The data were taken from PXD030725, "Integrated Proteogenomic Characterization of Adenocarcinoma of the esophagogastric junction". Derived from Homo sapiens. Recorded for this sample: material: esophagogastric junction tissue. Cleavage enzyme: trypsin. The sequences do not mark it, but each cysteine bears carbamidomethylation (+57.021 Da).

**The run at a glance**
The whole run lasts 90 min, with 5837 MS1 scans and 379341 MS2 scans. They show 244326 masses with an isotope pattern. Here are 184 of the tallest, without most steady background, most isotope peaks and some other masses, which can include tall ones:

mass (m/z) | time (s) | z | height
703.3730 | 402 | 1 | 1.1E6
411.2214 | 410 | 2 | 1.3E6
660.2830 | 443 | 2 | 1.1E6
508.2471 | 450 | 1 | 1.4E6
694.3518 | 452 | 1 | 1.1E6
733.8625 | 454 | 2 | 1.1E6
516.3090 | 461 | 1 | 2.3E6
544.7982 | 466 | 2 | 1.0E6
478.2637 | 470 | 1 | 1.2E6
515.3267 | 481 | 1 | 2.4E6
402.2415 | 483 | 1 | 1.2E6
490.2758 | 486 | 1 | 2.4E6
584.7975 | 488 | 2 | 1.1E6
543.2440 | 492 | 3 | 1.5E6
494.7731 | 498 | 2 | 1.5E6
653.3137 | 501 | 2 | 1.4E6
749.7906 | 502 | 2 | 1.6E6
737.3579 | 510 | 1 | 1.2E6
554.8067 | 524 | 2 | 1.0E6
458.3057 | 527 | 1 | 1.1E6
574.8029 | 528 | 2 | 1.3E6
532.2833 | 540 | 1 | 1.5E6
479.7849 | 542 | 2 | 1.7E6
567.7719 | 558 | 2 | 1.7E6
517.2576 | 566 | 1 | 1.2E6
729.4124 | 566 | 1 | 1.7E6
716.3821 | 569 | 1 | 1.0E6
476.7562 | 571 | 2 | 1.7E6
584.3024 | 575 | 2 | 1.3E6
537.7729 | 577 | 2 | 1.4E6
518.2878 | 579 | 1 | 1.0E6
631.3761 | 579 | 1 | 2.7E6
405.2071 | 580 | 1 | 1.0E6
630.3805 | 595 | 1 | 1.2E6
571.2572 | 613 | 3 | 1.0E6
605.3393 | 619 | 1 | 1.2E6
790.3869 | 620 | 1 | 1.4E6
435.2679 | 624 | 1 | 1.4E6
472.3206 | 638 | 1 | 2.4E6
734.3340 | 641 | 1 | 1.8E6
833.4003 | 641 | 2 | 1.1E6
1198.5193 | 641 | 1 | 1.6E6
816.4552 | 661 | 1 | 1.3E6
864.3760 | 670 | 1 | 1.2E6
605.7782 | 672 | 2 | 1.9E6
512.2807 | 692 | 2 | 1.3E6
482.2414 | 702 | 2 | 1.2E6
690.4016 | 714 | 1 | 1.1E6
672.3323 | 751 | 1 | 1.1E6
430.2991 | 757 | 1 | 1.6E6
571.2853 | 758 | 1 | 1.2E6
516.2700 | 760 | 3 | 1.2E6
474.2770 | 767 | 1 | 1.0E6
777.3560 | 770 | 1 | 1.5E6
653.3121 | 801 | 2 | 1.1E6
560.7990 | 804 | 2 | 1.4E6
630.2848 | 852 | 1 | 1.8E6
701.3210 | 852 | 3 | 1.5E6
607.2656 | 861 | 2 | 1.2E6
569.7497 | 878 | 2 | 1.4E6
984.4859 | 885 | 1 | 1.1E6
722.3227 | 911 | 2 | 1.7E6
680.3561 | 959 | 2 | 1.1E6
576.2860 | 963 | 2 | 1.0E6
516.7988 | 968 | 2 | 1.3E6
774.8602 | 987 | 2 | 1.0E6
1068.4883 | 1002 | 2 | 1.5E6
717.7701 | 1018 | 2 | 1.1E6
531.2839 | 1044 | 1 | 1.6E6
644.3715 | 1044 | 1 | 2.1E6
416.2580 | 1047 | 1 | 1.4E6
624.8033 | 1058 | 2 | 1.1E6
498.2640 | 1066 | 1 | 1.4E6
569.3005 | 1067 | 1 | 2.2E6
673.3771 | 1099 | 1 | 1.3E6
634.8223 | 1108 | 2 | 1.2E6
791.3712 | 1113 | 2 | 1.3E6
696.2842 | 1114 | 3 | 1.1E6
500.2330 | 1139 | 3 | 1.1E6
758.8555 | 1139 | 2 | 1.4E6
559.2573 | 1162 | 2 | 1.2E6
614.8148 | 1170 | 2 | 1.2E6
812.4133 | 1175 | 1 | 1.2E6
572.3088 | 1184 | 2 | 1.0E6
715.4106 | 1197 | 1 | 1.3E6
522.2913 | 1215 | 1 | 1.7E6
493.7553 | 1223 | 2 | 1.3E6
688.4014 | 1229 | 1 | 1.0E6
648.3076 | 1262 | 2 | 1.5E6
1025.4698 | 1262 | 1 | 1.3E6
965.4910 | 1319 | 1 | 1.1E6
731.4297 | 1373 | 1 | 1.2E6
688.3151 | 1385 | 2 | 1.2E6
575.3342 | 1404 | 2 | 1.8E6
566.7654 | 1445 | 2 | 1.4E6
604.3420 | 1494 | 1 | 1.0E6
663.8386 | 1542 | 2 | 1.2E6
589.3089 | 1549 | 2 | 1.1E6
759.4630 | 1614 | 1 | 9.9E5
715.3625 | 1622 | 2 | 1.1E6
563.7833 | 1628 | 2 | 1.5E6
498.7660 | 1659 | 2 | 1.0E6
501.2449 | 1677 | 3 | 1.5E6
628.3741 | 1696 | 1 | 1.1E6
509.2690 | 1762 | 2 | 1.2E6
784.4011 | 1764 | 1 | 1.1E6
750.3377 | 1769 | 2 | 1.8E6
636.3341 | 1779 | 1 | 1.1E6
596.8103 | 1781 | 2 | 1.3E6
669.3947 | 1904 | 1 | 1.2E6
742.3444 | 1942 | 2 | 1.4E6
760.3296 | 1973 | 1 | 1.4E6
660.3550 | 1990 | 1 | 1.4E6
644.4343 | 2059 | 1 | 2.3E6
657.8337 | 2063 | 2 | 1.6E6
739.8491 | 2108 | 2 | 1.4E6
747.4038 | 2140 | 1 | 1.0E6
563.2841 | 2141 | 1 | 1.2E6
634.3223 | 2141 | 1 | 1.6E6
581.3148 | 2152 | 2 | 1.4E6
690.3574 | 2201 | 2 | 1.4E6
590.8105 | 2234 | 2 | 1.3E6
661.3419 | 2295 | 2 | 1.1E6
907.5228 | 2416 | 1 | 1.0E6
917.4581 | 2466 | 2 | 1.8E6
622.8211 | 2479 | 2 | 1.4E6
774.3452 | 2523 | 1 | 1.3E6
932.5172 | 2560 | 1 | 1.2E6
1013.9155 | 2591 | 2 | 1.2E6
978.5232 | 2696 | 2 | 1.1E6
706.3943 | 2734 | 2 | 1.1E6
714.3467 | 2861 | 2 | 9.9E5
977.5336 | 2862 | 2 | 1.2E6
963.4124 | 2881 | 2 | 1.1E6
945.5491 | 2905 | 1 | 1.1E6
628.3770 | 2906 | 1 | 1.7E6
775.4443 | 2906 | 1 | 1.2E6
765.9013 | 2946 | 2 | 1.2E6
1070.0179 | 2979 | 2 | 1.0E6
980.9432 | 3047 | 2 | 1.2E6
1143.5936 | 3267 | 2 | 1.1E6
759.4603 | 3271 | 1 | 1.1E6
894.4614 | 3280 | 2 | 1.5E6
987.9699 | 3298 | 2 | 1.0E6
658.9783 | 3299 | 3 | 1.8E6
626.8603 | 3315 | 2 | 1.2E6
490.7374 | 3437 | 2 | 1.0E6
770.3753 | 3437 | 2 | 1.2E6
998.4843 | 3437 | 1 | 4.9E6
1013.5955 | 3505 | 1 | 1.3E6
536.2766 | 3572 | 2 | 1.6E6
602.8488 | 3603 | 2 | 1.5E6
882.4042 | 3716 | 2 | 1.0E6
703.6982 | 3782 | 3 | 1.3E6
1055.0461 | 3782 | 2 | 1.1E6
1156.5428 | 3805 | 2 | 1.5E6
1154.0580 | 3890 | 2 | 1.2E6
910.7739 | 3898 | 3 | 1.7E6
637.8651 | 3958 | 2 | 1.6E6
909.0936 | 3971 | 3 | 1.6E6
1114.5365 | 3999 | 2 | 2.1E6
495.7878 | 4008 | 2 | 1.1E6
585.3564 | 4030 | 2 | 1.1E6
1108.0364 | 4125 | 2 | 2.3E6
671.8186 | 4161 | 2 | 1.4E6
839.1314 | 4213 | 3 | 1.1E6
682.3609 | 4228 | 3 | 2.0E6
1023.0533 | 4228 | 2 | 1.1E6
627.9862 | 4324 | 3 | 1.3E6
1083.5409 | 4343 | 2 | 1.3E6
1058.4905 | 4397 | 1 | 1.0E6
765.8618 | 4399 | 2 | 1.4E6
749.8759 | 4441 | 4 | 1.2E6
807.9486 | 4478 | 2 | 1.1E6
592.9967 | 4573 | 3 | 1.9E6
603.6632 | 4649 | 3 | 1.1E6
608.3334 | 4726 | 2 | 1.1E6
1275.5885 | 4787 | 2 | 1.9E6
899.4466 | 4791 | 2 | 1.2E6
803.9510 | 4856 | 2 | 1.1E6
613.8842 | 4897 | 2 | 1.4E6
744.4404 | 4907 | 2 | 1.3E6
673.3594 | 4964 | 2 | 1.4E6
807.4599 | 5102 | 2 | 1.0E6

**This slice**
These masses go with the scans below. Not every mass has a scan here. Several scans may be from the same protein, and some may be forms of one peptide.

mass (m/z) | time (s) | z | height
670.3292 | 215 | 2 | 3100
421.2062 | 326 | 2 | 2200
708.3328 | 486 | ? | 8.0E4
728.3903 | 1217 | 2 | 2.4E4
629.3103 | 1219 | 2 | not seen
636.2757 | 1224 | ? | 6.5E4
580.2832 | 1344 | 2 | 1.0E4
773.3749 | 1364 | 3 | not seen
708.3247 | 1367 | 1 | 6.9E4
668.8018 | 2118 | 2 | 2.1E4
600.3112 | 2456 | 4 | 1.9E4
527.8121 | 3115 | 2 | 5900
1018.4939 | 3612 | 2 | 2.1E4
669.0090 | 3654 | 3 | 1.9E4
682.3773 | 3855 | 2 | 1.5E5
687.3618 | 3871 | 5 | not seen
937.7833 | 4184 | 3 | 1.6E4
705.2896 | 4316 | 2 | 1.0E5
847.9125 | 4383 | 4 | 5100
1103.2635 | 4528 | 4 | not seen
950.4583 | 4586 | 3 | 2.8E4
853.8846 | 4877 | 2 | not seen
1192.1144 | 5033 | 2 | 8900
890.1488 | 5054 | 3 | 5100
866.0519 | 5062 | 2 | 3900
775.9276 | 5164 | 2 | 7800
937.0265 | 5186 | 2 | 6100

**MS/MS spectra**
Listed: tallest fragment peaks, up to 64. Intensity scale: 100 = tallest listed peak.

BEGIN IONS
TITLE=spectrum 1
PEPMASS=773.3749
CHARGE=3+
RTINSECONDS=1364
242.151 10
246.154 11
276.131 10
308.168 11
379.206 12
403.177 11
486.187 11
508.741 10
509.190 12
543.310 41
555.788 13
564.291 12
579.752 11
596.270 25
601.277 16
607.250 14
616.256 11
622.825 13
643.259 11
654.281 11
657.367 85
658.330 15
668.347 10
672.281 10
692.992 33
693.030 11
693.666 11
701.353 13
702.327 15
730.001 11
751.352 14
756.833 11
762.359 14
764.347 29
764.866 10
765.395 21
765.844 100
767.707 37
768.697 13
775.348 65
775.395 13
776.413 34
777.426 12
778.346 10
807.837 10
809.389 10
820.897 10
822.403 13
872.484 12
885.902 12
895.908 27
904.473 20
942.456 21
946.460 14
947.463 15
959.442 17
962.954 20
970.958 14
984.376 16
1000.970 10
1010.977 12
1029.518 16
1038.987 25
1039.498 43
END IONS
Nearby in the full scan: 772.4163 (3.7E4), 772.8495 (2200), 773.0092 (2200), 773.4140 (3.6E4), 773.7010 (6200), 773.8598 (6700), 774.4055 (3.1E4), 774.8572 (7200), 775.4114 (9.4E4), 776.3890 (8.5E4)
Possible sequences:
  LQHGLEGHTGCVNTLHFNQR (90%)
Peak assignments:
b2 242.15
b3 379.21
y9-H2O 2+ 555.79
y4 564.29
y18 3+ 692.99
y5 701.35
b13 2+ 702.33
precursor-NH3 3+ 767.71
b15 2+ 809.39
y14 2+ 820.90
b17-H2O 2+ 942.46
y8 1029.52
y18 2+ 1038.99

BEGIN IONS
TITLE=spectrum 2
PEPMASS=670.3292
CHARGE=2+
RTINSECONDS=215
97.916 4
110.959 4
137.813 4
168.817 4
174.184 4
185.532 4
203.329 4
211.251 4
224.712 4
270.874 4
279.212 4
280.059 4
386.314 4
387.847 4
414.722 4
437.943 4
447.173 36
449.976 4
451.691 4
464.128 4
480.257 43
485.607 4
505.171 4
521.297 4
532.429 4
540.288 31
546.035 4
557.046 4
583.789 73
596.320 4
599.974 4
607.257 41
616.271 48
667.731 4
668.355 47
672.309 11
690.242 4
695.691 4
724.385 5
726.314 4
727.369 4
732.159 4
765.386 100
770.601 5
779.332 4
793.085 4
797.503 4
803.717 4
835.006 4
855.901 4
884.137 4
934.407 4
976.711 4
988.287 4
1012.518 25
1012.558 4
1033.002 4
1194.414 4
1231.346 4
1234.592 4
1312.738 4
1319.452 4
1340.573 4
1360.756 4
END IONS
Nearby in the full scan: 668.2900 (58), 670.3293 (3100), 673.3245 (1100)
Possible sequences: none found

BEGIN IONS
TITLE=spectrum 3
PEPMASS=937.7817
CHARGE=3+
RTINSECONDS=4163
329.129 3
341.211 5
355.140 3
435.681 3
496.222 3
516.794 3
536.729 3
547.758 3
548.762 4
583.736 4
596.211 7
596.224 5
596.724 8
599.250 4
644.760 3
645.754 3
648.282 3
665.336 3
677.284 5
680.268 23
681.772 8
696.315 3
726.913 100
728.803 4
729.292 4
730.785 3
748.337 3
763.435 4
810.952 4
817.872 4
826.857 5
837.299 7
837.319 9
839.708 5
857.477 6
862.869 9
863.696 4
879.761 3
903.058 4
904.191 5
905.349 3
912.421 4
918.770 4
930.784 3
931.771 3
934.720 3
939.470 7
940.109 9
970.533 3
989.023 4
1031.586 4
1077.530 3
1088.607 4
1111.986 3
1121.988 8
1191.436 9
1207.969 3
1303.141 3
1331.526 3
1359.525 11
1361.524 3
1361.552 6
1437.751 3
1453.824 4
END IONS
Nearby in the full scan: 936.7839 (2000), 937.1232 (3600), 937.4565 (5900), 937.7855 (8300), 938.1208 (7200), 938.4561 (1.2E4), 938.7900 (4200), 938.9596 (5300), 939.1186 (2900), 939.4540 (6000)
Possible sequences:
  KCCVECPPCPAPPVAGPSVFLFPPK (90%)
Peak assignments:
internal CPA 329.13
internal CPP 355.14
b9 2+ 596.22
b10 2+ 644.76
b5 677.28
b11 2+ 680.27
y14 2+ 726.91
b12 2+ 728.80
y16 2+ 810.95
b14 2+ 826.86
b6 837.30
precursor-H2O 3+ 931.77
y9 1031.59
y10 1088.61
b9 1191.44
a11 1331.53
b11 1359.53

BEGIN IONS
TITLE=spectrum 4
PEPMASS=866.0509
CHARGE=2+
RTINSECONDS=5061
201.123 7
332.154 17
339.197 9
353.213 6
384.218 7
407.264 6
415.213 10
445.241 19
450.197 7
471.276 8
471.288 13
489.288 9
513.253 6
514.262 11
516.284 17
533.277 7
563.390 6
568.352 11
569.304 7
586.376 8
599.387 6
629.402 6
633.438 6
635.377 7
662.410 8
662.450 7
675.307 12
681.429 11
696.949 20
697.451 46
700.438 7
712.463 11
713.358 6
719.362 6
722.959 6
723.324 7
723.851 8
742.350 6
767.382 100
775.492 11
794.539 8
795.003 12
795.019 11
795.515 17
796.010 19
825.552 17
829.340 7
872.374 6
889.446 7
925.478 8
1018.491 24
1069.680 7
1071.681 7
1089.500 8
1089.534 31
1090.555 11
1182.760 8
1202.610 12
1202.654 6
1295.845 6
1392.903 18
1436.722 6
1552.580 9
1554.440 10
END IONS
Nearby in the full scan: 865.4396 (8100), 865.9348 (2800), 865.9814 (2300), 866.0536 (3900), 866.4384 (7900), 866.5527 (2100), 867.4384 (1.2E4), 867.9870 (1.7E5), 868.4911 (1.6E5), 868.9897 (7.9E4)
Possible sequences:
  AAPVPLLLMILKPVQK (99%)
Peak assignments:
b4 339.20
y4 471.29
y5 599.39
y12 2+ 696.95
y6 712.46
y14 2+ 795.02
y14 2+ isotope 795.52
y14 2+ 2nd isotope 796.01
y7 825.55
y9 1069.68
y10 1182.76
y11 1295.85
y12 1392.90

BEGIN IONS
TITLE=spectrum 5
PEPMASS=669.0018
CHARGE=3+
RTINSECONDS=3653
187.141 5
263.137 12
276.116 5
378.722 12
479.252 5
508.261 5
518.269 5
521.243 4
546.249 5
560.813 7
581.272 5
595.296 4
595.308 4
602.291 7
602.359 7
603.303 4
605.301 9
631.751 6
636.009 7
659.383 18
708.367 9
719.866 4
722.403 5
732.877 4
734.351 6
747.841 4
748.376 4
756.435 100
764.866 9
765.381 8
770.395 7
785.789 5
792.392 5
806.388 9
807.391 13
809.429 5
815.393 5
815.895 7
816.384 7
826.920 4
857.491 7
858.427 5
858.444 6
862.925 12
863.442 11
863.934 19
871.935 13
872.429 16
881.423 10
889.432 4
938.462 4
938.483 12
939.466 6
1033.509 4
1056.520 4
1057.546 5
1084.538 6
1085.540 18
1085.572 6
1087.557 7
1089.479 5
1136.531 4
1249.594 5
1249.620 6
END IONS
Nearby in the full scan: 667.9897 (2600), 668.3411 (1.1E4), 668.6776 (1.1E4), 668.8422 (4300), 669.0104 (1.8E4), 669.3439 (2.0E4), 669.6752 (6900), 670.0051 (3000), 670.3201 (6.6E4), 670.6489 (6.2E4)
Possible sequences:
  NELHSALQHPQLCTLPF (65%)
Peak assignments:
y2 263.14
b5 581.27
b7-NH3 748.38
b13 2+ 764.87
b7 765.38
b14-H2O 2+ 806.39
b14 2+ 815.39
y14-H2O 2+ 815.90
b15-H2O 2+ 862.93
b15 2+ 871.94
b15 2+ isotope 872.43

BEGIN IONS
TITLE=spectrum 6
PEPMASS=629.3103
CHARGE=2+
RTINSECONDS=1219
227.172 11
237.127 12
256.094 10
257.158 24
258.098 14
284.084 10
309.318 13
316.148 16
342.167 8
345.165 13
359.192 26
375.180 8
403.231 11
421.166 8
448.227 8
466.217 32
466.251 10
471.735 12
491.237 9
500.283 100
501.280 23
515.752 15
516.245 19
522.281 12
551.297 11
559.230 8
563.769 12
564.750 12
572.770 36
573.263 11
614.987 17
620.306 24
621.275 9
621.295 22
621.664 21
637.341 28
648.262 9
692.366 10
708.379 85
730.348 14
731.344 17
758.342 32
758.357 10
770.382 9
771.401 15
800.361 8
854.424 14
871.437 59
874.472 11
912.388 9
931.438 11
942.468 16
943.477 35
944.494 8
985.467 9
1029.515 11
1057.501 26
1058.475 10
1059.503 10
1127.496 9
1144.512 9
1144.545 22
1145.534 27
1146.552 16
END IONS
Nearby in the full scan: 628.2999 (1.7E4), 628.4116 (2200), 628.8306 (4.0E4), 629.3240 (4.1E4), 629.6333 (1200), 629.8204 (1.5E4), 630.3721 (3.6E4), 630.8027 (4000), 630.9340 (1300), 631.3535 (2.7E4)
Possible sequences:
  LSDAYAHPQQK (99%)
Peak assignments:
y2-H2O 257.16
b3 316.15
y3 403.23
y8 2+ 471.74
internal HPQQ 491.24
y4 500.28
y10-H2O 2+ 563.77
y10 2+ 572.77
precursor-H2O 2+ 620.31
b6 621.30
y5 637.34
y6 708.38
a7 730.35
b7 758.34
y7-NH3 854.42
y7 871.44
y8 942.47
y9 1057.50
y10-NH3 1127.50
y10 1144.55

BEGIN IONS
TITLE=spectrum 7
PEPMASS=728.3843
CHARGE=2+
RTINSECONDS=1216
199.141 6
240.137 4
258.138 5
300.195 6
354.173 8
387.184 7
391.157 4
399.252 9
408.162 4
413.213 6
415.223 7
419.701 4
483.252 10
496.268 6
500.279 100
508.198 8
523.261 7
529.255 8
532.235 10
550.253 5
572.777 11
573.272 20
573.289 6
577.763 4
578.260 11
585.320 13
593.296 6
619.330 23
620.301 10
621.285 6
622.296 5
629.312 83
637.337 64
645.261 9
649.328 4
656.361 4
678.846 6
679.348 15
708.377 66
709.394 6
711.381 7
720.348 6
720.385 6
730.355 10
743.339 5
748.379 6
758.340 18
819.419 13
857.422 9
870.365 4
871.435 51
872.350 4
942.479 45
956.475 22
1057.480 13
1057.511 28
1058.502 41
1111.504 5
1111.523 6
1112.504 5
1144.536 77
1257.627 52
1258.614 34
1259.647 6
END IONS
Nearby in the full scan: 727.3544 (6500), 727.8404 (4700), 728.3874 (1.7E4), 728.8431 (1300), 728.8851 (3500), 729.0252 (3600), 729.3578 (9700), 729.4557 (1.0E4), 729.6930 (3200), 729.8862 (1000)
Compared with scan 6, the neutral mass is about 198.15 Da heavier. Recurring here: that scan's y4, y5, y6, y7, y8, y9, y10 and y10 2+. Shifted by that mass: scan 6's b7 to 956.48 (b9 here).
Possible sequences:
  VVLSDAYAHPQQK (99%)
Peak assignments:
b2 199.14
internal PQQ 354.17
internal LSDA 387.18
y4-NH3 483.25
b5-H2O 496.27
y4 500.28
y9 2+ 529.26
y10 2+ 572.78
b6 585.32
y11-H2O 2+ 620.30
y11 2+ 629.31
y5 637.34
y12 2+ 678.85
y6 708.38
a7 720.39
b7 748.38
b8 819.42
y7 871.44
y8 942.48
b9 956.48
y9 1057.51
y10 1144.54
y11 1257.63

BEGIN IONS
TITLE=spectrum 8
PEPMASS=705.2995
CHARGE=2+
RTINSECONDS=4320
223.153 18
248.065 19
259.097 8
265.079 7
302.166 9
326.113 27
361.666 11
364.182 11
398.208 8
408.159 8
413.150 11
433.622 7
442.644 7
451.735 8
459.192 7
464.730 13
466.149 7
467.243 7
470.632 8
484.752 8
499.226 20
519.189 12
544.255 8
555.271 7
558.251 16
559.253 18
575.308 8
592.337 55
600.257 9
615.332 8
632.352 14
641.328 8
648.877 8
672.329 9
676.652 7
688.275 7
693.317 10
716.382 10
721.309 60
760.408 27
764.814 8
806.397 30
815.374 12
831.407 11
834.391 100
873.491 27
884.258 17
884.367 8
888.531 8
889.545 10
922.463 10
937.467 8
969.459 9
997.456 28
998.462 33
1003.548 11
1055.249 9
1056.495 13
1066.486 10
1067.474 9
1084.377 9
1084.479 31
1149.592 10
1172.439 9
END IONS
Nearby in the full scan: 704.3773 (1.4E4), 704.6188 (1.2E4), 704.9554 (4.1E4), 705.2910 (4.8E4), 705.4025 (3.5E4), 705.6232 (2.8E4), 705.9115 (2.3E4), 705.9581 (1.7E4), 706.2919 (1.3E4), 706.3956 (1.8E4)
Possible sequences:
  HIFCYLYSCF (98%)
Peak assignments:
a2 223.15
y2 326.11
internal LYS 364.18
y3 413.15
b7 2+ 499.23
b4 558.25
a5 693.32
b5 721.31
a6 806.40
b6 834.39
a7 969.46
b7 997.46
b7 isotope 998.46
a8 1056.50
b8-H2O 1066.49
b8 1084.48

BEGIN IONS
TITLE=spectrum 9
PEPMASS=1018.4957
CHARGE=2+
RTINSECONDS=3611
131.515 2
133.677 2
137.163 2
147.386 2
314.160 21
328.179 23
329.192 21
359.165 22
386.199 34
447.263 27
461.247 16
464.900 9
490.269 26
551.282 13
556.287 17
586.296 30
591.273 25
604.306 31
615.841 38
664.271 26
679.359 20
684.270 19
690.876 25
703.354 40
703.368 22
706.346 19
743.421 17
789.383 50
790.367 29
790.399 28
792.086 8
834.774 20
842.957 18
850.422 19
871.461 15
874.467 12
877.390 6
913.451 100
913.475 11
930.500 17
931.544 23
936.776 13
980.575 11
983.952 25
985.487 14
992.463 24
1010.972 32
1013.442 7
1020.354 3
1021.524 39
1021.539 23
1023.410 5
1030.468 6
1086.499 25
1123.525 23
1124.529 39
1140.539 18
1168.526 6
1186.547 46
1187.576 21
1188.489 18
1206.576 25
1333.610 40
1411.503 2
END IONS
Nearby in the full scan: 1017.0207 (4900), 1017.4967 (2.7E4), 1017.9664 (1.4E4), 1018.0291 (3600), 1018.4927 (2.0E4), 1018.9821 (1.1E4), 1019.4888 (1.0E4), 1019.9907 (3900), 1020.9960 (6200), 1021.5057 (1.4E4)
Possible sequences:
  VFVDIEFTGDPHQFEQK (90%)
Peak assignments:
y3-H2O 386.20
b4 461.25
y4 551.28
b6 703.37
b7 850.42
y7 913.45
b10 1123.53
y10-H2O 1168.53
y10 1186.55
y11 1333.61

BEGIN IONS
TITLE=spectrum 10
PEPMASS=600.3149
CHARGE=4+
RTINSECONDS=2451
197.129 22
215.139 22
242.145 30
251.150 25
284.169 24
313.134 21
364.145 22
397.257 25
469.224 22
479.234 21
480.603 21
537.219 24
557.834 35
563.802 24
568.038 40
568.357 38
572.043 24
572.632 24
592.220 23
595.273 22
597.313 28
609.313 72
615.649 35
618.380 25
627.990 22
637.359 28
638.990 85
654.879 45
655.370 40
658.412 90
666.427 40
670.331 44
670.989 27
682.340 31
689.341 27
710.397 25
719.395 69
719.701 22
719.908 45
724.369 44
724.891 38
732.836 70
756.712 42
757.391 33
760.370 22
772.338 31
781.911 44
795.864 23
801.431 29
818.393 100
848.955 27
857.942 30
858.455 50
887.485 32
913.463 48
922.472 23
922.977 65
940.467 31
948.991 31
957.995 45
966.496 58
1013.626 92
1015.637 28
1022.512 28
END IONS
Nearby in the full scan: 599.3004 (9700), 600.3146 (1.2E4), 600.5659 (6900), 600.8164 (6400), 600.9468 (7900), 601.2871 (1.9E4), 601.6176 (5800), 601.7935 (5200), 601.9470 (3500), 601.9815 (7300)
Possible sequences:
  LQLEAENYEGHTPLHVAVIHK (99%)
Peak assignments:
b2 242.15
y2 284.17
y3 397.26
y10 2+ 557.83
y20 4+ 572.04
y17 3+ 638.99
y12 2+ 654.88
y6 666.43
y13-H2O 2+ 710.40
y13 2+ 719.40
y19 3+ 719.70
b13-H2O 2+ 732.84
y15-H2O 2+ 848.96
y15 2+ 857.94
y16-H2O 2+ 913.46
y16 2+ 922.47
y17-H2O 2+ 948.99
y17 2+ 958.00
y9 1013.63
y18 2+ 1022.51

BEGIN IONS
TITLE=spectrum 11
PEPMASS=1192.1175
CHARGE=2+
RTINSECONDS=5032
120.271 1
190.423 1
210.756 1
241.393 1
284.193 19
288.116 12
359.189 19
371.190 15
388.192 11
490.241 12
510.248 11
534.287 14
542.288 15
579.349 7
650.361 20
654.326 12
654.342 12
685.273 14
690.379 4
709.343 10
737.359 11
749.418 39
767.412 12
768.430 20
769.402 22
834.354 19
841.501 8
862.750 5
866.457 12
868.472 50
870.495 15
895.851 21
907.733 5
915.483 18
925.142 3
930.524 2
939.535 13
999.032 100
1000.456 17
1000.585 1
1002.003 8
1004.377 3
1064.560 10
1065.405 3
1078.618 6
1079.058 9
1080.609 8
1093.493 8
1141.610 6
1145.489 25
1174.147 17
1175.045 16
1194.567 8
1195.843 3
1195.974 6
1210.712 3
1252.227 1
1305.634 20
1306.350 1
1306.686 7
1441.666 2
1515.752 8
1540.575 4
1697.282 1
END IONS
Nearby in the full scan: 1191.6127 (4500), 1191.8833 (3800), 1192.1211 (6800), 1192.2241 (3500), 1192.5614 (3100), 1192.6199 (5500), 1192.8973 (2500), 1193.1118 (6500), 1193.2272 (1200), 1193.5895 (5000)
Possible sequences:
  ETGVPGLLTPLPDLDGVYELER (90%)
Peak assignments:
internal GLL 284.19
b3 288.12
internal PGLLTP 579.35
b7 654.34
y5 709.34
b8-H2O 749.42
b8 767.41
b9 868.47
y18 2+ 999.03
b11 1078.62
y11 1305.63
y13 1515.75

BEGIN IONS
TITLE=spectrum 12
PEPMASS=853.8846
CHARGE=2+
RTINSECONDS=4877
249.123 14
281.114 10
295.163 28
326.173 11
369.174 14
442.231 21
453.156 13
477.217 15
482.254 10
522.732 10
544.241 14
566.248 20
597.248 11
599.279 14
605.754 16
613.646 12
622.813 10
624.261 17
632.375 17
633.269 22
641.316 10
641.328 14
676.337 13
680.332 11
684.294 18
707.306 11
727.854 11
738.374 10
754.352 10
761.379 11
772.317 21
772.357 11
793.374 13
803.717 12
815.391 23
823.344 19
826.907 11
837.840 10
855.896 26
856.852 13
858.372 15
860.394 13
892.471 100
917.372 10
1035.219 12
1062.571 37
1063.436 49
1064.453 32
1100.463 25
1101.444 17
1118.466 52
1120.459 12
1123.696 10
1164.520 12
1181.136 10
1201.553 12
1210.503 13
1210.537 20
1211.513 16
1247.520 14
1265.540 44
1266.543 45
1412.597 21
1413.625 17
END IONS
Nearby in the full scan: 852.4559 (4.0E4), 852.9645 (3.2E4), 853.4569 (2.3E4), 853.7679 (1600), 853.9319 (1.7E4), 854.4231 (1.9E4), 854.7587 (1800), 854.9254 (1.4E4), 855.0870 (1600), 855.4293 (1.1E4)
Possible sequences:
  TTPPM[+15.9949]LDSDGSFFLY (65%)
  TTPP[+15.9949]MLDSDGSFFLY (5%)
  TTP[+15.9949]PMLDSDGSFFLY (5%)
Peak assignments for the first candidate:
y2 295.16
y3 442.23
b5 544.24
y5 676.34
b7-H2O 754.35
b7 772.36
b11-H2O 1100.46
b11 1118.47
b12-H2O 1247.52
b12 1265.54
b12 isotope 1266.54
b13 1412.60

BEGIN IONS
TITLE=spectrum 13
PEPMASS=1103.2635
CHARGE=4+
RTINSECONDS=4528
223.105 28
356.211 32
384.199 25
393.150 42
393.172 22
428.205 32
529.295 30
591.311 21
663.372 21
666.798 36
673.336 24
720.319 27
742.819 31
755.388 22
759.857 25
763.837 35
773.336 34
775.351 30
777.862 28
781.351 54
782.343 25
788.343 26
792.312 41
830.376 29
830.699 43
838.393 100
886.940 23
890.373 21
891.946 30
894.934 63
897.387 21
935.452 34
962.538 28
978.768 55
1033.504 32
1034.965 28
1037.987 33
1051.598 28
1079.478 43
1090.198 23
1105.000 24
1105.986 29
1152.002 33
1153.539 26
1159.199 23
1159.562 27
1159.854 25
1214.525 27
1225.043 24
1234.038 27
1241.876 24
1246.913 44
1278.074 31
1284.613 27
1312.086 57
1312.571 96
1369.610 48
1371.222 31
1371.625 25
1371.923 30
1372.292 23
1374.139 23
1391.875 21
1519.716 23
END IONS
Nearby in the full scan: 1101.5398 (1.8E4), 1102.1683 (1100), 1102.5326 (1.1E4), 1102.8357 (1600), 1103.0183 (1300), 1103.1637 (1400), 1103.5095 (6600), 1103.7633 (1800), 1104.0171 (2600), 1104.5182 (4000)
Possible sequences:
  ANITCLVYSHDGTELLASYNDEDIYLFNSSHSDGAQYVK (60%)
Peak assignments:
y5-NH3 591.31
b6 673.34
y13 2+ 720.32
b7-NH3 755.39
b14 2+ 781.35
b8 935.45
y31 3+ 1159.20
b10 1159.56
b22-H2O 2+ 1225.04
b22 2+ 1234.04
y23 2+ 1312.09

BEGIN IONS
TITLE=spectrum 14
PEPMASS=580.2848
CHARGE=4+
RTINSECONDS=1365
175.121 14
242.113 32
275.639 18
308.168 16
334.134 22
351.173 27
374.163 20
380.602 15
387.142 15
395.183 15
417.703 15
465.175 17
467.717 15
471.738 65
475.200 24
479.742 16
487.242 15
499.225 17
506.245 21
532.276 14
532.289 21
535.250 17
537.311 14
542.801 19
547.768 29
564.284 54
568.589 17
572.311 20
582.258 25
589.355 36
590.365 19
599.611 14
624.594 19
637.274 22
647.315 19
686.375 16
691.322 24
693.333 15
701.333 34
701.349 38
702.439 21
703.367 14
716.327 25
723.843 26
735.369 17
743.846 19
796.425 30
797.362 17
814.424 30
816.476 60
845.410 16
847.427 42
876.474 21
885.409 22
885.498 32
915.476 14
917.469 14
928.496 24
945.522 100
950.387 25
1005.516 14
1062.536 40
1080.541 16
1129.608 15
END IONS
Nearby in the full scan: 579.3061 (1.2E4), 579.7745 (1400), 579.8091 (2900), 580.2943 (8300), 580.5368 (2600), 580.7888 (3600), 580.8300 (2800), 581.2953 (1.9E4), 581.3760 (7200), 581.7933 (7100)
Possible sequences:
  LQHGLEGHTGCVNTLHFNQR (99%)
Peak assignments:
y1 175.12
internal HGL 308.17
y5 2+ 351.17
b9 2+ 487.24
b5-NH3 532.29
y4 564.28
y17 3+ 647.32
b13-H2O 2+ 693.33
y5 701.35
y12 2+ 723.84
b7 735.37
b14-H2O 2+ 743.85
y6 814.42
y15 2+ 885.41
y7 915.48

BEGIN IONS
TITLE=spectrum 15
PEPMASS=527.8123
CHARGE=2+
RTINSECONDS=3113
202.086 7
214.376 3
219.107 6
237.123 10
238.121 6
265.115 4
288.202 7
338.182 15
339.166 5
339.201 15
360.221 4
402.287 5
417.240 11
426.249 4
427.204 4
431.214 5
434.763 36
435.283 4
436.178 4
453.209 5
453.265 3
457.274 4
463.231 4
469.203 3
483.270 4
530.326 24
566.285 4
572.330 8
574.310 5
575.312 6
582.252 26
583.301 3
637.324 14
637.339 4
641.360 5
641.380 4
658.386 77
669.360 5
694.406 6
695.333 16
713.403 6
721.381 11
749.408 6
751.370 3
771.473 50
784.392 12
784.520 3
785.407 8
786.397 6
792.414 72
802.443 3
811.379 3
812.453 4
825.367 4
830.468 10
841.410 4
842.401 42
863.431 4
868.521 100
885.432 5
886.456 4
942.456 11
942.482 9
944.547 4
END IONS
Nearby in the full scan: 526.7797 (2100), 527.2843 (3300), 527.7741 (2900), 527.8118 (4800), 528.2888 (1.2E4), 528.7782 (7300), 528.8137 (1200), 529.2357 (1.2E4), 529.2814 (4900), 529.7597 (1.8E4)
Possible sequences:
  SVPLQLELR (99%)
Peak assignments:
y2 288.20
internal PLQ 339.20
y3 417.24
y7-NH3 2+ 426.25
y7 2+ 434.76
y4 530.33
y5-NH3 641.36
y5 658.39
internal PLQLEL 694.41
b7-H2O 749.41
y6 771.47
y7 868.52

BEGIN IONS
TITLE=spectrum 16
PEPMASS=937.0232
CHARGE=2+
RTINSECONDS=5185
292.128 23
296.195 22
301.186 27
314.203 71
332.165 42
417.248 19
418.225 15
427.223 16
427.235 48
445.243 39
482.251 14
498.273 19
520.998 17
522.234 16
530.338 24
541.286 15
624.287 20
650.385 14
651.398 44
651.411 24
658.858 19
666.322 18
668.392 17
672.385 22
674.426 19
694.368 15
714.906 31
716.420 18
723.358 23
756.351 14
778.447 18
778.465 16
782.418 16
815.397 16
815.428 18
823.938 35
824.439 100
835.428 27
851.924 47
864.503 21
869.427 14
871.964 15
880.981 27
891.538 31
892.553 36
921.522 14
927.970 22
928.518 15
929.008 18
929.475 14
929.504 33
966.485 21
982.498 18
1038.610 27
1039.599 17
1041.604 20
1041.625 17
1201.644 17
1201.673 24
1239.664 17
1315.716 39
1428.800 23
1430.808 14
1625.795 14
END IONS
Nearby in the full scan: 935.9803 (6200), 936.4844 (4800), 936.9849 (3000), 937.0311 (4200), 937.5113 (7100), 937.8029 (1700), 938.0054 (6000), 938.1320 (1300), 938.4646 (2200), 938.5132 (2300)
Possible sequences:
  IISMLNYFLQHLVGPK (99%)
Peak assignments:
b3-H2O 296.20
y3 301.19
b3 314.20
internal ISM 332.17
b4-H2O 427.24
b4 445.24
internal MLNY 522.23
b6 672.39
y12 2+ 714.91
y7 778.47
y14-NH3 2+ 815.43
y14 2+ 823.94
b7 835.43
y15-NH3 2+ 871.96
y8 891.54
precursor-NH3 2+ 928.52
b8 982.50
y9 1038.61
y10 1201.67
y11 1315.72
y12 1428.80

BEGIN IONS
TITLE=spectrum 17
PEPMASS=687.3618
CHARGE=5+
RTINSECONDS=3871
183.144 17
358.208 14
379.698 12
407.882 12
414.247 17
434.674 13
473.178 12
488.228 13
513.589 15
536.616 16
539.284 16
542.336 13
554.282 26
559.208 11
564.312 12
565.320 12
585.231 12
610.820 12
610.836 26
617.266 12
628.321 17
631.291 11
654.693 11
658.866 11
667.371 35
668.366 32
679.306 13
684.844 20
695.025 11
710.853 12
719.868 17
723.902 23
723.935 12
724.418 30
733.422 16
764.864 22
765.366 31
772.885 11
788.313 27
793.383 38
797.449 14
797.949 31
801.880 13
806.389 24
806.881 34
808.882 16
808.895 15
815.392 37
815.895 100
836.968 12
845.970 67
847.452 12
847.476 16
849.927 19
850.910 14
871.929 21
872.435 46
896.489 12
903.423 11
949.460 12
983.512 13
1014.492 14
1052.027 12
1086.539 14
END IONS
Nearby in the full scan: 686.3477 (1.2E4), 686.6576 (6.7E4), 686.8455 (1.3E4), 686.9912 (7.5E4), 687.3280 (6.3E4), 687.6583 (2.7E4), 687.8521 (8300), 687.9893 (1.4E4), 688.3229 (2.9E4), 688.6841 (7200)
Possible sequences:
  NELHSALQHPQLCTLPFLILANHQDKPAAR (90%)
Peak assignments:
internal LPF 358.21
y4 414.25
y5 542.34
y10 2+ 554.28
y15 3+ 564.31
y11 2+ 610.84
b11 2+ 628.32
y12-NH3 2+ 658.87
y12 2+ 667.37
b12 2+ 684.84
y13 2+ 723.90
b13 2+ 764.86
b13 2+ isotope 765.37
y14 2+ 797.45
b14-H2O 2+ 806.39
b14-NH3 2+ 806.88
b14 2+ 815.39
y15-H2O 2+ 836.97
y15 2+ 845.97
y22 3+ 847.45
b15 2+ 871.93

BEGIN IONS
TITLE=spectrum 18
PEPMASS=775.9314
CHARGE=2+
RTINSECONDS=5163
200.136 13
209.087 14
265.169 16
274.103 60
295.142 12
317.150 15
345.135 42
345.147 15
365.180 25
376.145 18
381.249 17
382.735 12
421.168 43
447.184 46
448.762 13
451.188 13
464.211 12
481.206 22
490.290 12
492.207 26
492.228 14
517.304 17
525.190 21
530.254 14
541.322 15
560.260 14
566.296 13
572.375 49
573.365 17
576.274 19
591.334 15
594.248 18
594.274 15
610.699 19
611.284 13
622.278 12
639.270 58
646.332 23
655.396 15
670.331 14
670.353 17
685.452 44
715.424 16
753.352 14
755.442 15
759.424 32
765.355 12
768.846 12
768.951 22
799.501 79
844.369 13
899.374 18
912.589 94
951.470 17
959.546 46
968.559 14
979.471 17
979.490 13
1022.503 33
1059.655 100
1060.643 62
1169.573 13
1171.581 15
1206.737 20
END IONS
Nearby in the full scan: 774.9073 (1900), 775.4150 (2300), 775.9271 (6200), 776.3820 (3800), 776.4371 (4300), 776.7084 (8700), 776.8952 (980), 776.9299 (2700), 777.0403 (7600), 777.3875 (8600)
Possible sequences:
  ASDAFFLNLGAALLK (99%)
Peak assignments:
b3 274.10
b4 345.14
internal SDAF 421.17
a5 464.21
internal DAFF 481.21
b5 492.21
y6 572.38
a6 611.28
b6 639.27
y7 685.45
y8 799.50
y9 912.59
b9 979.49
y10 1059.66
y11 1206.74

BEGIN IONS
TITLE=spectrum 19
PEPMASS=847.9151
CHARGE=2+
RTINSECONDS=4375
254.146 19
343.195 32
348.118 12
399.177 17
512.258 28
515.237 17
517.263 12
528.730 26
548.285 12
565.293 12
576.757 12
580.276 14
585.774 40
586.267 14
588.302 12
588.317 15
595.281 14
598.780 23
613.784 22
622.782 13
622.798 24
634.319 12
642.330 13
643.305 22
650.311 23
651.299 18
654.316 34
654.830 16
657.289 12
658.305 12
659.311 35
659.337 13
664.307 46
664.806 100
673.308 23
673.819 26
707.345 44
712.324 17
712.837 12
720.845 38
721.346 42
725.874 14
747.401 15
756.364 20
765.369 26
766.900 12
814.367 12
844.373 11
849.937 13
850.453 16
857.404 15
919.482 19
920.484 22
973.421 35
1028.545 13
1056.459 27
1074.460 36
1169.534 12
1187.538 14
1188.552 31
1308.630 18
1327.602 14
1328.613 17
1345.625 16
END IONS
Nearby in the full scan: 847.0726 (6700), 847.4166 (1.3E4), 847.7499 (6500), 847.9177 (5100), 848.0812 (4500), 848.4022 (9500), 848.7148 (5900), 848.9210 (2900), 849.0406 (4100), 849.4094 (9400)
Possible sequences:
  FHNIMSNETIGTLAF (99%)
Peak assignments:
internal GTLA 343.20
b3 399.18
b4 512.26
b9-H2O 2+ 528.73
b10-NH3 2+ 585.77
b11-H2O 2+ 613.78
b11 2+ 622.80
b5 643.31
b12-H2O 2+ 664.31
b12-NH3 2+ 664.81
b12 2+ 673.31
b6-H2O 712.32
b13-H2O 2+ 720.85
b13-NH3 2+ 721.35
b14-H2O 2+ 756.36
b14 2+ 765.37
b7 844.37
b8 973.42
b9-H2O 1056.46
b9 1074.46
b10-H2O 1169.53
b10 1187.54
b12-H2O 1327.60
b12-NH3 1328.61
b12 1345.63

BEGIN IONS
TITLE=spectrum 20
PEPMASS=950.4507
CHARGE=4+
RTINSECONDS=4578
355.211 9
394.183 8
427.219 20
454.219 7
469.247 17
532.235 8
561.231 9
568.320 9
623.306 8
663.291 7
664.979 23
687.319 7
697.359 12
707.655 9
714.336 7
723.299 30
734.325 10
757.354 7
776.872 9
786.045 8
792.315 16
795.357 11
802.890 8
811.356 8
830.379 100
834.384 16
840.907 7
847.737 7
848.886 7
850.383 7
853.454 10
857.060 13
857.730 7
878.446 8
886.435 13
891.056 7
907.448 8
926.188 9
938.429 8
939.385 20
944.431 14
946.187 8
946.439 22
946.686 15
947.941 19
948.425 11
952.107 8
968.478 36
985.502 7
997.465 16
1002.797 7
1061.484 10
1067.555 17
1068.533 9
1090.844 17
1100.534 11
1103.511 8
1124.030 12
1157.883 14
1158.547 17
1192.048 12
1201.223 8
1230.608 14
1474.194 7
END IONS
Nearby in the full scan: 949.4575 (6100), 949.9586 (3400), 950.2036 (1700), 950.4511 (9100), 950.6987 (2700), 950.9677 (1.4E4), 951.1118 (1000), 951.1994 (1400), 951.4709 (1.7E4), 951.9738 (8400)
Possible sequences:
  TPEVTCVVVDVSHEDPEVQFNWYVDGVEVHNAK selected as M+1 (45%)
  TPEVTCVVVDVSHEDPEVQ[+0.9840]FNWYVDGVEVHNAK (20%)
  TPEVTCVVVDVSHEDPEVQFN[+0.9840]WYVDGVEVHNAK (20%)
Peak assignments for the first candidate:
b4 427.22
y4 469.25
y5 568.32
y6 697.36
y13-NH3 2+ 757.35
b14 2+ 776.87
b15 2+ 834.38
y8 853.45
b8 886.44
y24 3+ 938.43
y9 968.48
b9 985.50
y10 1067.56
y28 3+ 1090.84
b10 1100.53
y11 1230.61

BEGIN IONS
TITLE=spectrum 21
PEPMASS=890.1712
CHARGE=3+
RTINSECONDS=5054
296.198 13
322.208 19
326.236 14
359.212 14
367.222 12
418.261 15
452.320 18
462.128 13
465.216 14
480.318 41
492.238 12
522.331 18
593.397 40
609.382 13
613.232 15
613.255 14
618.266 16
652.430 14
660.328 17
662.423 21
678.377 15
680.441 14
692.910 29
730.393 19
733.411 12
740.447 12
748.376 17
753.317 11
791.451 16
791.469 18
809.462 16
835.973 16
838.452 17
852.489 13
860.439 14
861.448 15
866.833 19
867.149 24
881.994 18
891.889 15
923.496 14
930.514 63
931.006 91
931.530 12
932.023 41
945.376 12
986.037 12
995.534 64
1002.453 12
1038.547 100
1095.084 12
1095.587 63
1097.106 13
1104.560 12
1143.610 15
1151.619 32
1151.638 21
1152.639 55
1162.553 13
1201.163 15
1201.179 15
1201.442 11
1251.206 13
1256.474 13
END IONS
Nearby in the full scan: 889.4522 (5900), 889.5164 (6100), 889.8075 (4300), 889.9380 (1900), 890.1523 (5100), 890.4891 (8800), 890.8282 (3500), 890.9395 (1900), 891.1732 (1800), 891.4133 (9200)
Possible sequences:
  APVVLLSEPACAHALEALATLLRPR (90%)
Peak assignments:
internal PVV 296.20
a5 452.32
b5 480.32
b6 593.40
b7-H2O 662.42
b7 680.44
b8-H2O 791.47
b8 809.46
y16 2+ 881.99
y17 2+ 930.51
y18-H2O 2+ 986.04
y19 2+ 1038.55
y20 2+ 1095.08
y21 2+ 1151.64
y22 2+ 1201.18

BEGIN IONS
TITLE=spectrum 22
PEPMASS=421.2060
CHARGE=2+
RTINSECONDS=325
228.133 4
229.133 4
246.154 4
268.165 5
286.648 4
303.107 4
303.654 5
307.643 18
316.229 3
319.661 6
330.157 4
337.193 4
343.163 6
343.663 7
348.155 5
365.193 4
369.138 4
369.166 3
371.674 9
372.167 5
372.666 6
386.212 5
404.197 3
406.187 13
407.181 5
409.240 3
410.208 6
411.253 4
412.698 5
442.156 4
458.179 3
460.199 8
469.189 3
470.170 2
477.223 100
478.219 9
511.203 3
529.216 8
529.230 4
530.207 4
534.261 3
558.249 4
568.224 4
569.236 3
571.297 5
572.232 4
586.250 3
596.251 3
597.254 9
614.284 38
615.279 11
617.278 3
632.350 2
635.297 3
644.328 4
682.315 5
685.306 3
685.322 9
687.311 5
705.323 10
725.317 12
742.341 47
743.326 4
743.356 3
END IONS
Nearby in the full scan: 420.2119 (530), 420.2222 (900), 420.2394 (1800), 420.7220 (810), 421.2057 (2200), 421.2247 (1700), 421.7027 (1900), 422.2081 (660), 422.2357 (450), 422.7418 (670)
Possible sequences:
  VGAHACAR (99%)
Peak assignments:
b3 228.13
y2-NH3 229.13
y2 246.15
y5 2+ 307.64
y6 2+ 343.16
b4 365.19
y7 2+ 371.67
y3 406.19
precursor-NH3 2+ 412.70
y4-NH3 460.20
y4 477.22
b6 596.25
y5-NH3 597.25
y5 614.28
y6 685.32
y7-NH3 725.32
y7 742.34

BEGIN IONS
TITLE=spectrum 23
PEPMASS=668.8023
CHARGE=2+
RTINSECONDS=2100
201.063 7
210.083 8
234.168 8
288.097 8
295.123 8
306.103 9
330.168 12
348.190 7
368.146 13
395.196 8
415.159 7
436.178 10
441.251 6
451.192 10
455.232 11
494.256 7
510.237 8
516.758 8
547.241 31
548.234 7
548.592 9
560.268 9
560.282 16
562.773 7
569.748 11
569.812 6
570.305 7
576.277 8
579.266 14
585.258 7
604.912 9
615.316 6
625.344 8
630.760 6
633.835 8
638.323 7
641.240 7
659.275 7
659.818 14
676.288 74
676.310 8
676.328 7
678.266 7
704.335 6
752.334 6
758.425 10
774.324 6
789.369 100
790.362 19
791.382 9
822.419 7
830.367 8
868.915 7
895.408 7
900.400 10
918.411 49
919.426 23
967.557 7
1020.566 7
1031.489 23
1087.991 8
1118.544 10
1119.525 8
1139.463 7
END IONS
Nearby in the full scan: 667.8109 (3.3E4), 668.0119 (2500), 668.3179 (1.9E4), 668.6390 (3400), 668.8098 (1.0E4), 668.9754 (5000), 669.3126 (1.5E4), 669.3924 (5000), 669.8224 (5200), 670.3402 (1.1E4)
Possible sequences:
  W[+31.9898]SLELEDQER (90%)
Peak assignments:
b2-H2O 288.10
b2 306.10
y6 2+ 395.20
y7-NH3 2+ 451.19
y4 547.24
b4 548.23
y5-NH3 659.28
y5 676.29
y6 789.37
b6 790.36
y7-H2O 900.40
y7 918.41
y8 1031.49
y9 1118.54

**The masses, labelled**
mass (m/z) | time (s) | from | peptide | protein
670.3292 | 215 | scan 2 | no label | -
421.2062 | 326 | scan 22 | VGAHACAR | NFKBIB
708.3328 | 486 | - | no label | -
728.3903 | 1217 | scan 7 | VVLSDAYAHPQQK | TRADD
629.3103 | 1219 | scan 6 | LSDAYAHPQQK | TRADD
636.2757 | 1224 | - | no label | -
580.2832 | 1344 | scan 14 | LQHGLEGHTGCVNTLHFNQR | DCAF8
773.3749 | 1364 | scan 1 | LQHGLEGHTGCVNTLHFNQR | DCAF8
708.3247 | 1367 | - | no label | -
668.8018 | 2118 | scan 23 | W[+31.9898]SLELEDQER | NUP62
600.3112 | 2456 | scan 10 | LQLEAENYEGHTPLHVAVIHK | NFKBIB
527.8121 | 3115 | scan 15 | SVPLQLELR | TRADD
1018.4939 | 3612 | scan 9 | VFVDIEFTGDPHQFEQK | UBE4A
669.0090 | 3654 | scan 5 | NELHSALQHPQLCTLPF (uncertain) | ARL15, if the peptide is right
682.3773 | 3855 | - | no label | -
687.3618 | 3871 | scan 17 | NELHSALQHPQLCTLPFLILANHQDKPAAR | ARL15
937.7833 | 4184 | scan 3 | KCCVECPPCPAPPVAGPSVFLFPPK | IGHG2
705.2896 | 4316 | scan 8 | HIFCYLYSCF | UBE4A
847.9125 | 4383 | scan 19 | FHNIMSNETIGTLAF | UBE4A
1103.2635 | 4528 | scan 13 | ANITCLVYSHDGTELLASYNDEDIYLFNSSHSDGAQYVK (uncertain) | DCAF8, if the peptide is right
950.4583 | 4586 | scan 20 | TPEVTCVVVDVSHEDPEVQFNWYVDGVEVHNAK selected as M+1 (modification uncertain) | IGHG2
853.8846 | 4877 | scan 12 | TTPPM[+15.9949]LDSDGSFFLY (uncertain) | IGHG2 (or a close relative), if the peptide is right
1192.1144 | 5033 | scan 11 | ETGVPGLLTPLPDLDGVYELER | DPH2
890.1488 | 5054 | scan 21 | APVVLLSEPACAHALEALATLLRPR | DPH2
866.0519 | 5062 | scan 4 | AAPVPLLLMILKPVQK | OMA1
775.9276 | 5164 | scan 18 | ASDAFFLNLGAALLK | UBE4A
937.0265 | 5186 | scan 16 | IISMLNYFLQHLVGPK | UBE4A

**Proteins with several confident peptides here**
- Scans 3 and 20: 2 peptides of Immunoglobulin heavy constant gamma 2 (IGHG2, P01859). These scans cover residues 101-125 and 135-167 of its 395 residues. Scan 12 may belong here too.
- Scans 6, 7 and 15: 3 peptides of Tumor necrosis factor receptor type 1-associated DEATH domain protein (TRADD, Q15628). These scans cover residues 26-38 and 111-119 of its 312 residues.
- Scans 8, 9, 16, 18 and 19: 5 peptides of Ubiquitin conjugation factor E4 A (UBE4A, Q14139). These scans cover residues 172-181, 430-444, 725-741, 845-859 and 877-892 of its 1066 residues.
- Scans 10 and 22: 2 peptides of NF-kappa-B inhibitor beta (NFKBIB, Q15653). These scans cover residues 137-144 and 198-218 of its 356 residues.
- Scans 11 and 21: 2 peptides of 2-(3-amino-3-carboxypropyl)histidine synthase subunit 2 (DPH2, Q9BQC3). These scans cover residues 16-37 and 147-171 of its 489 residues.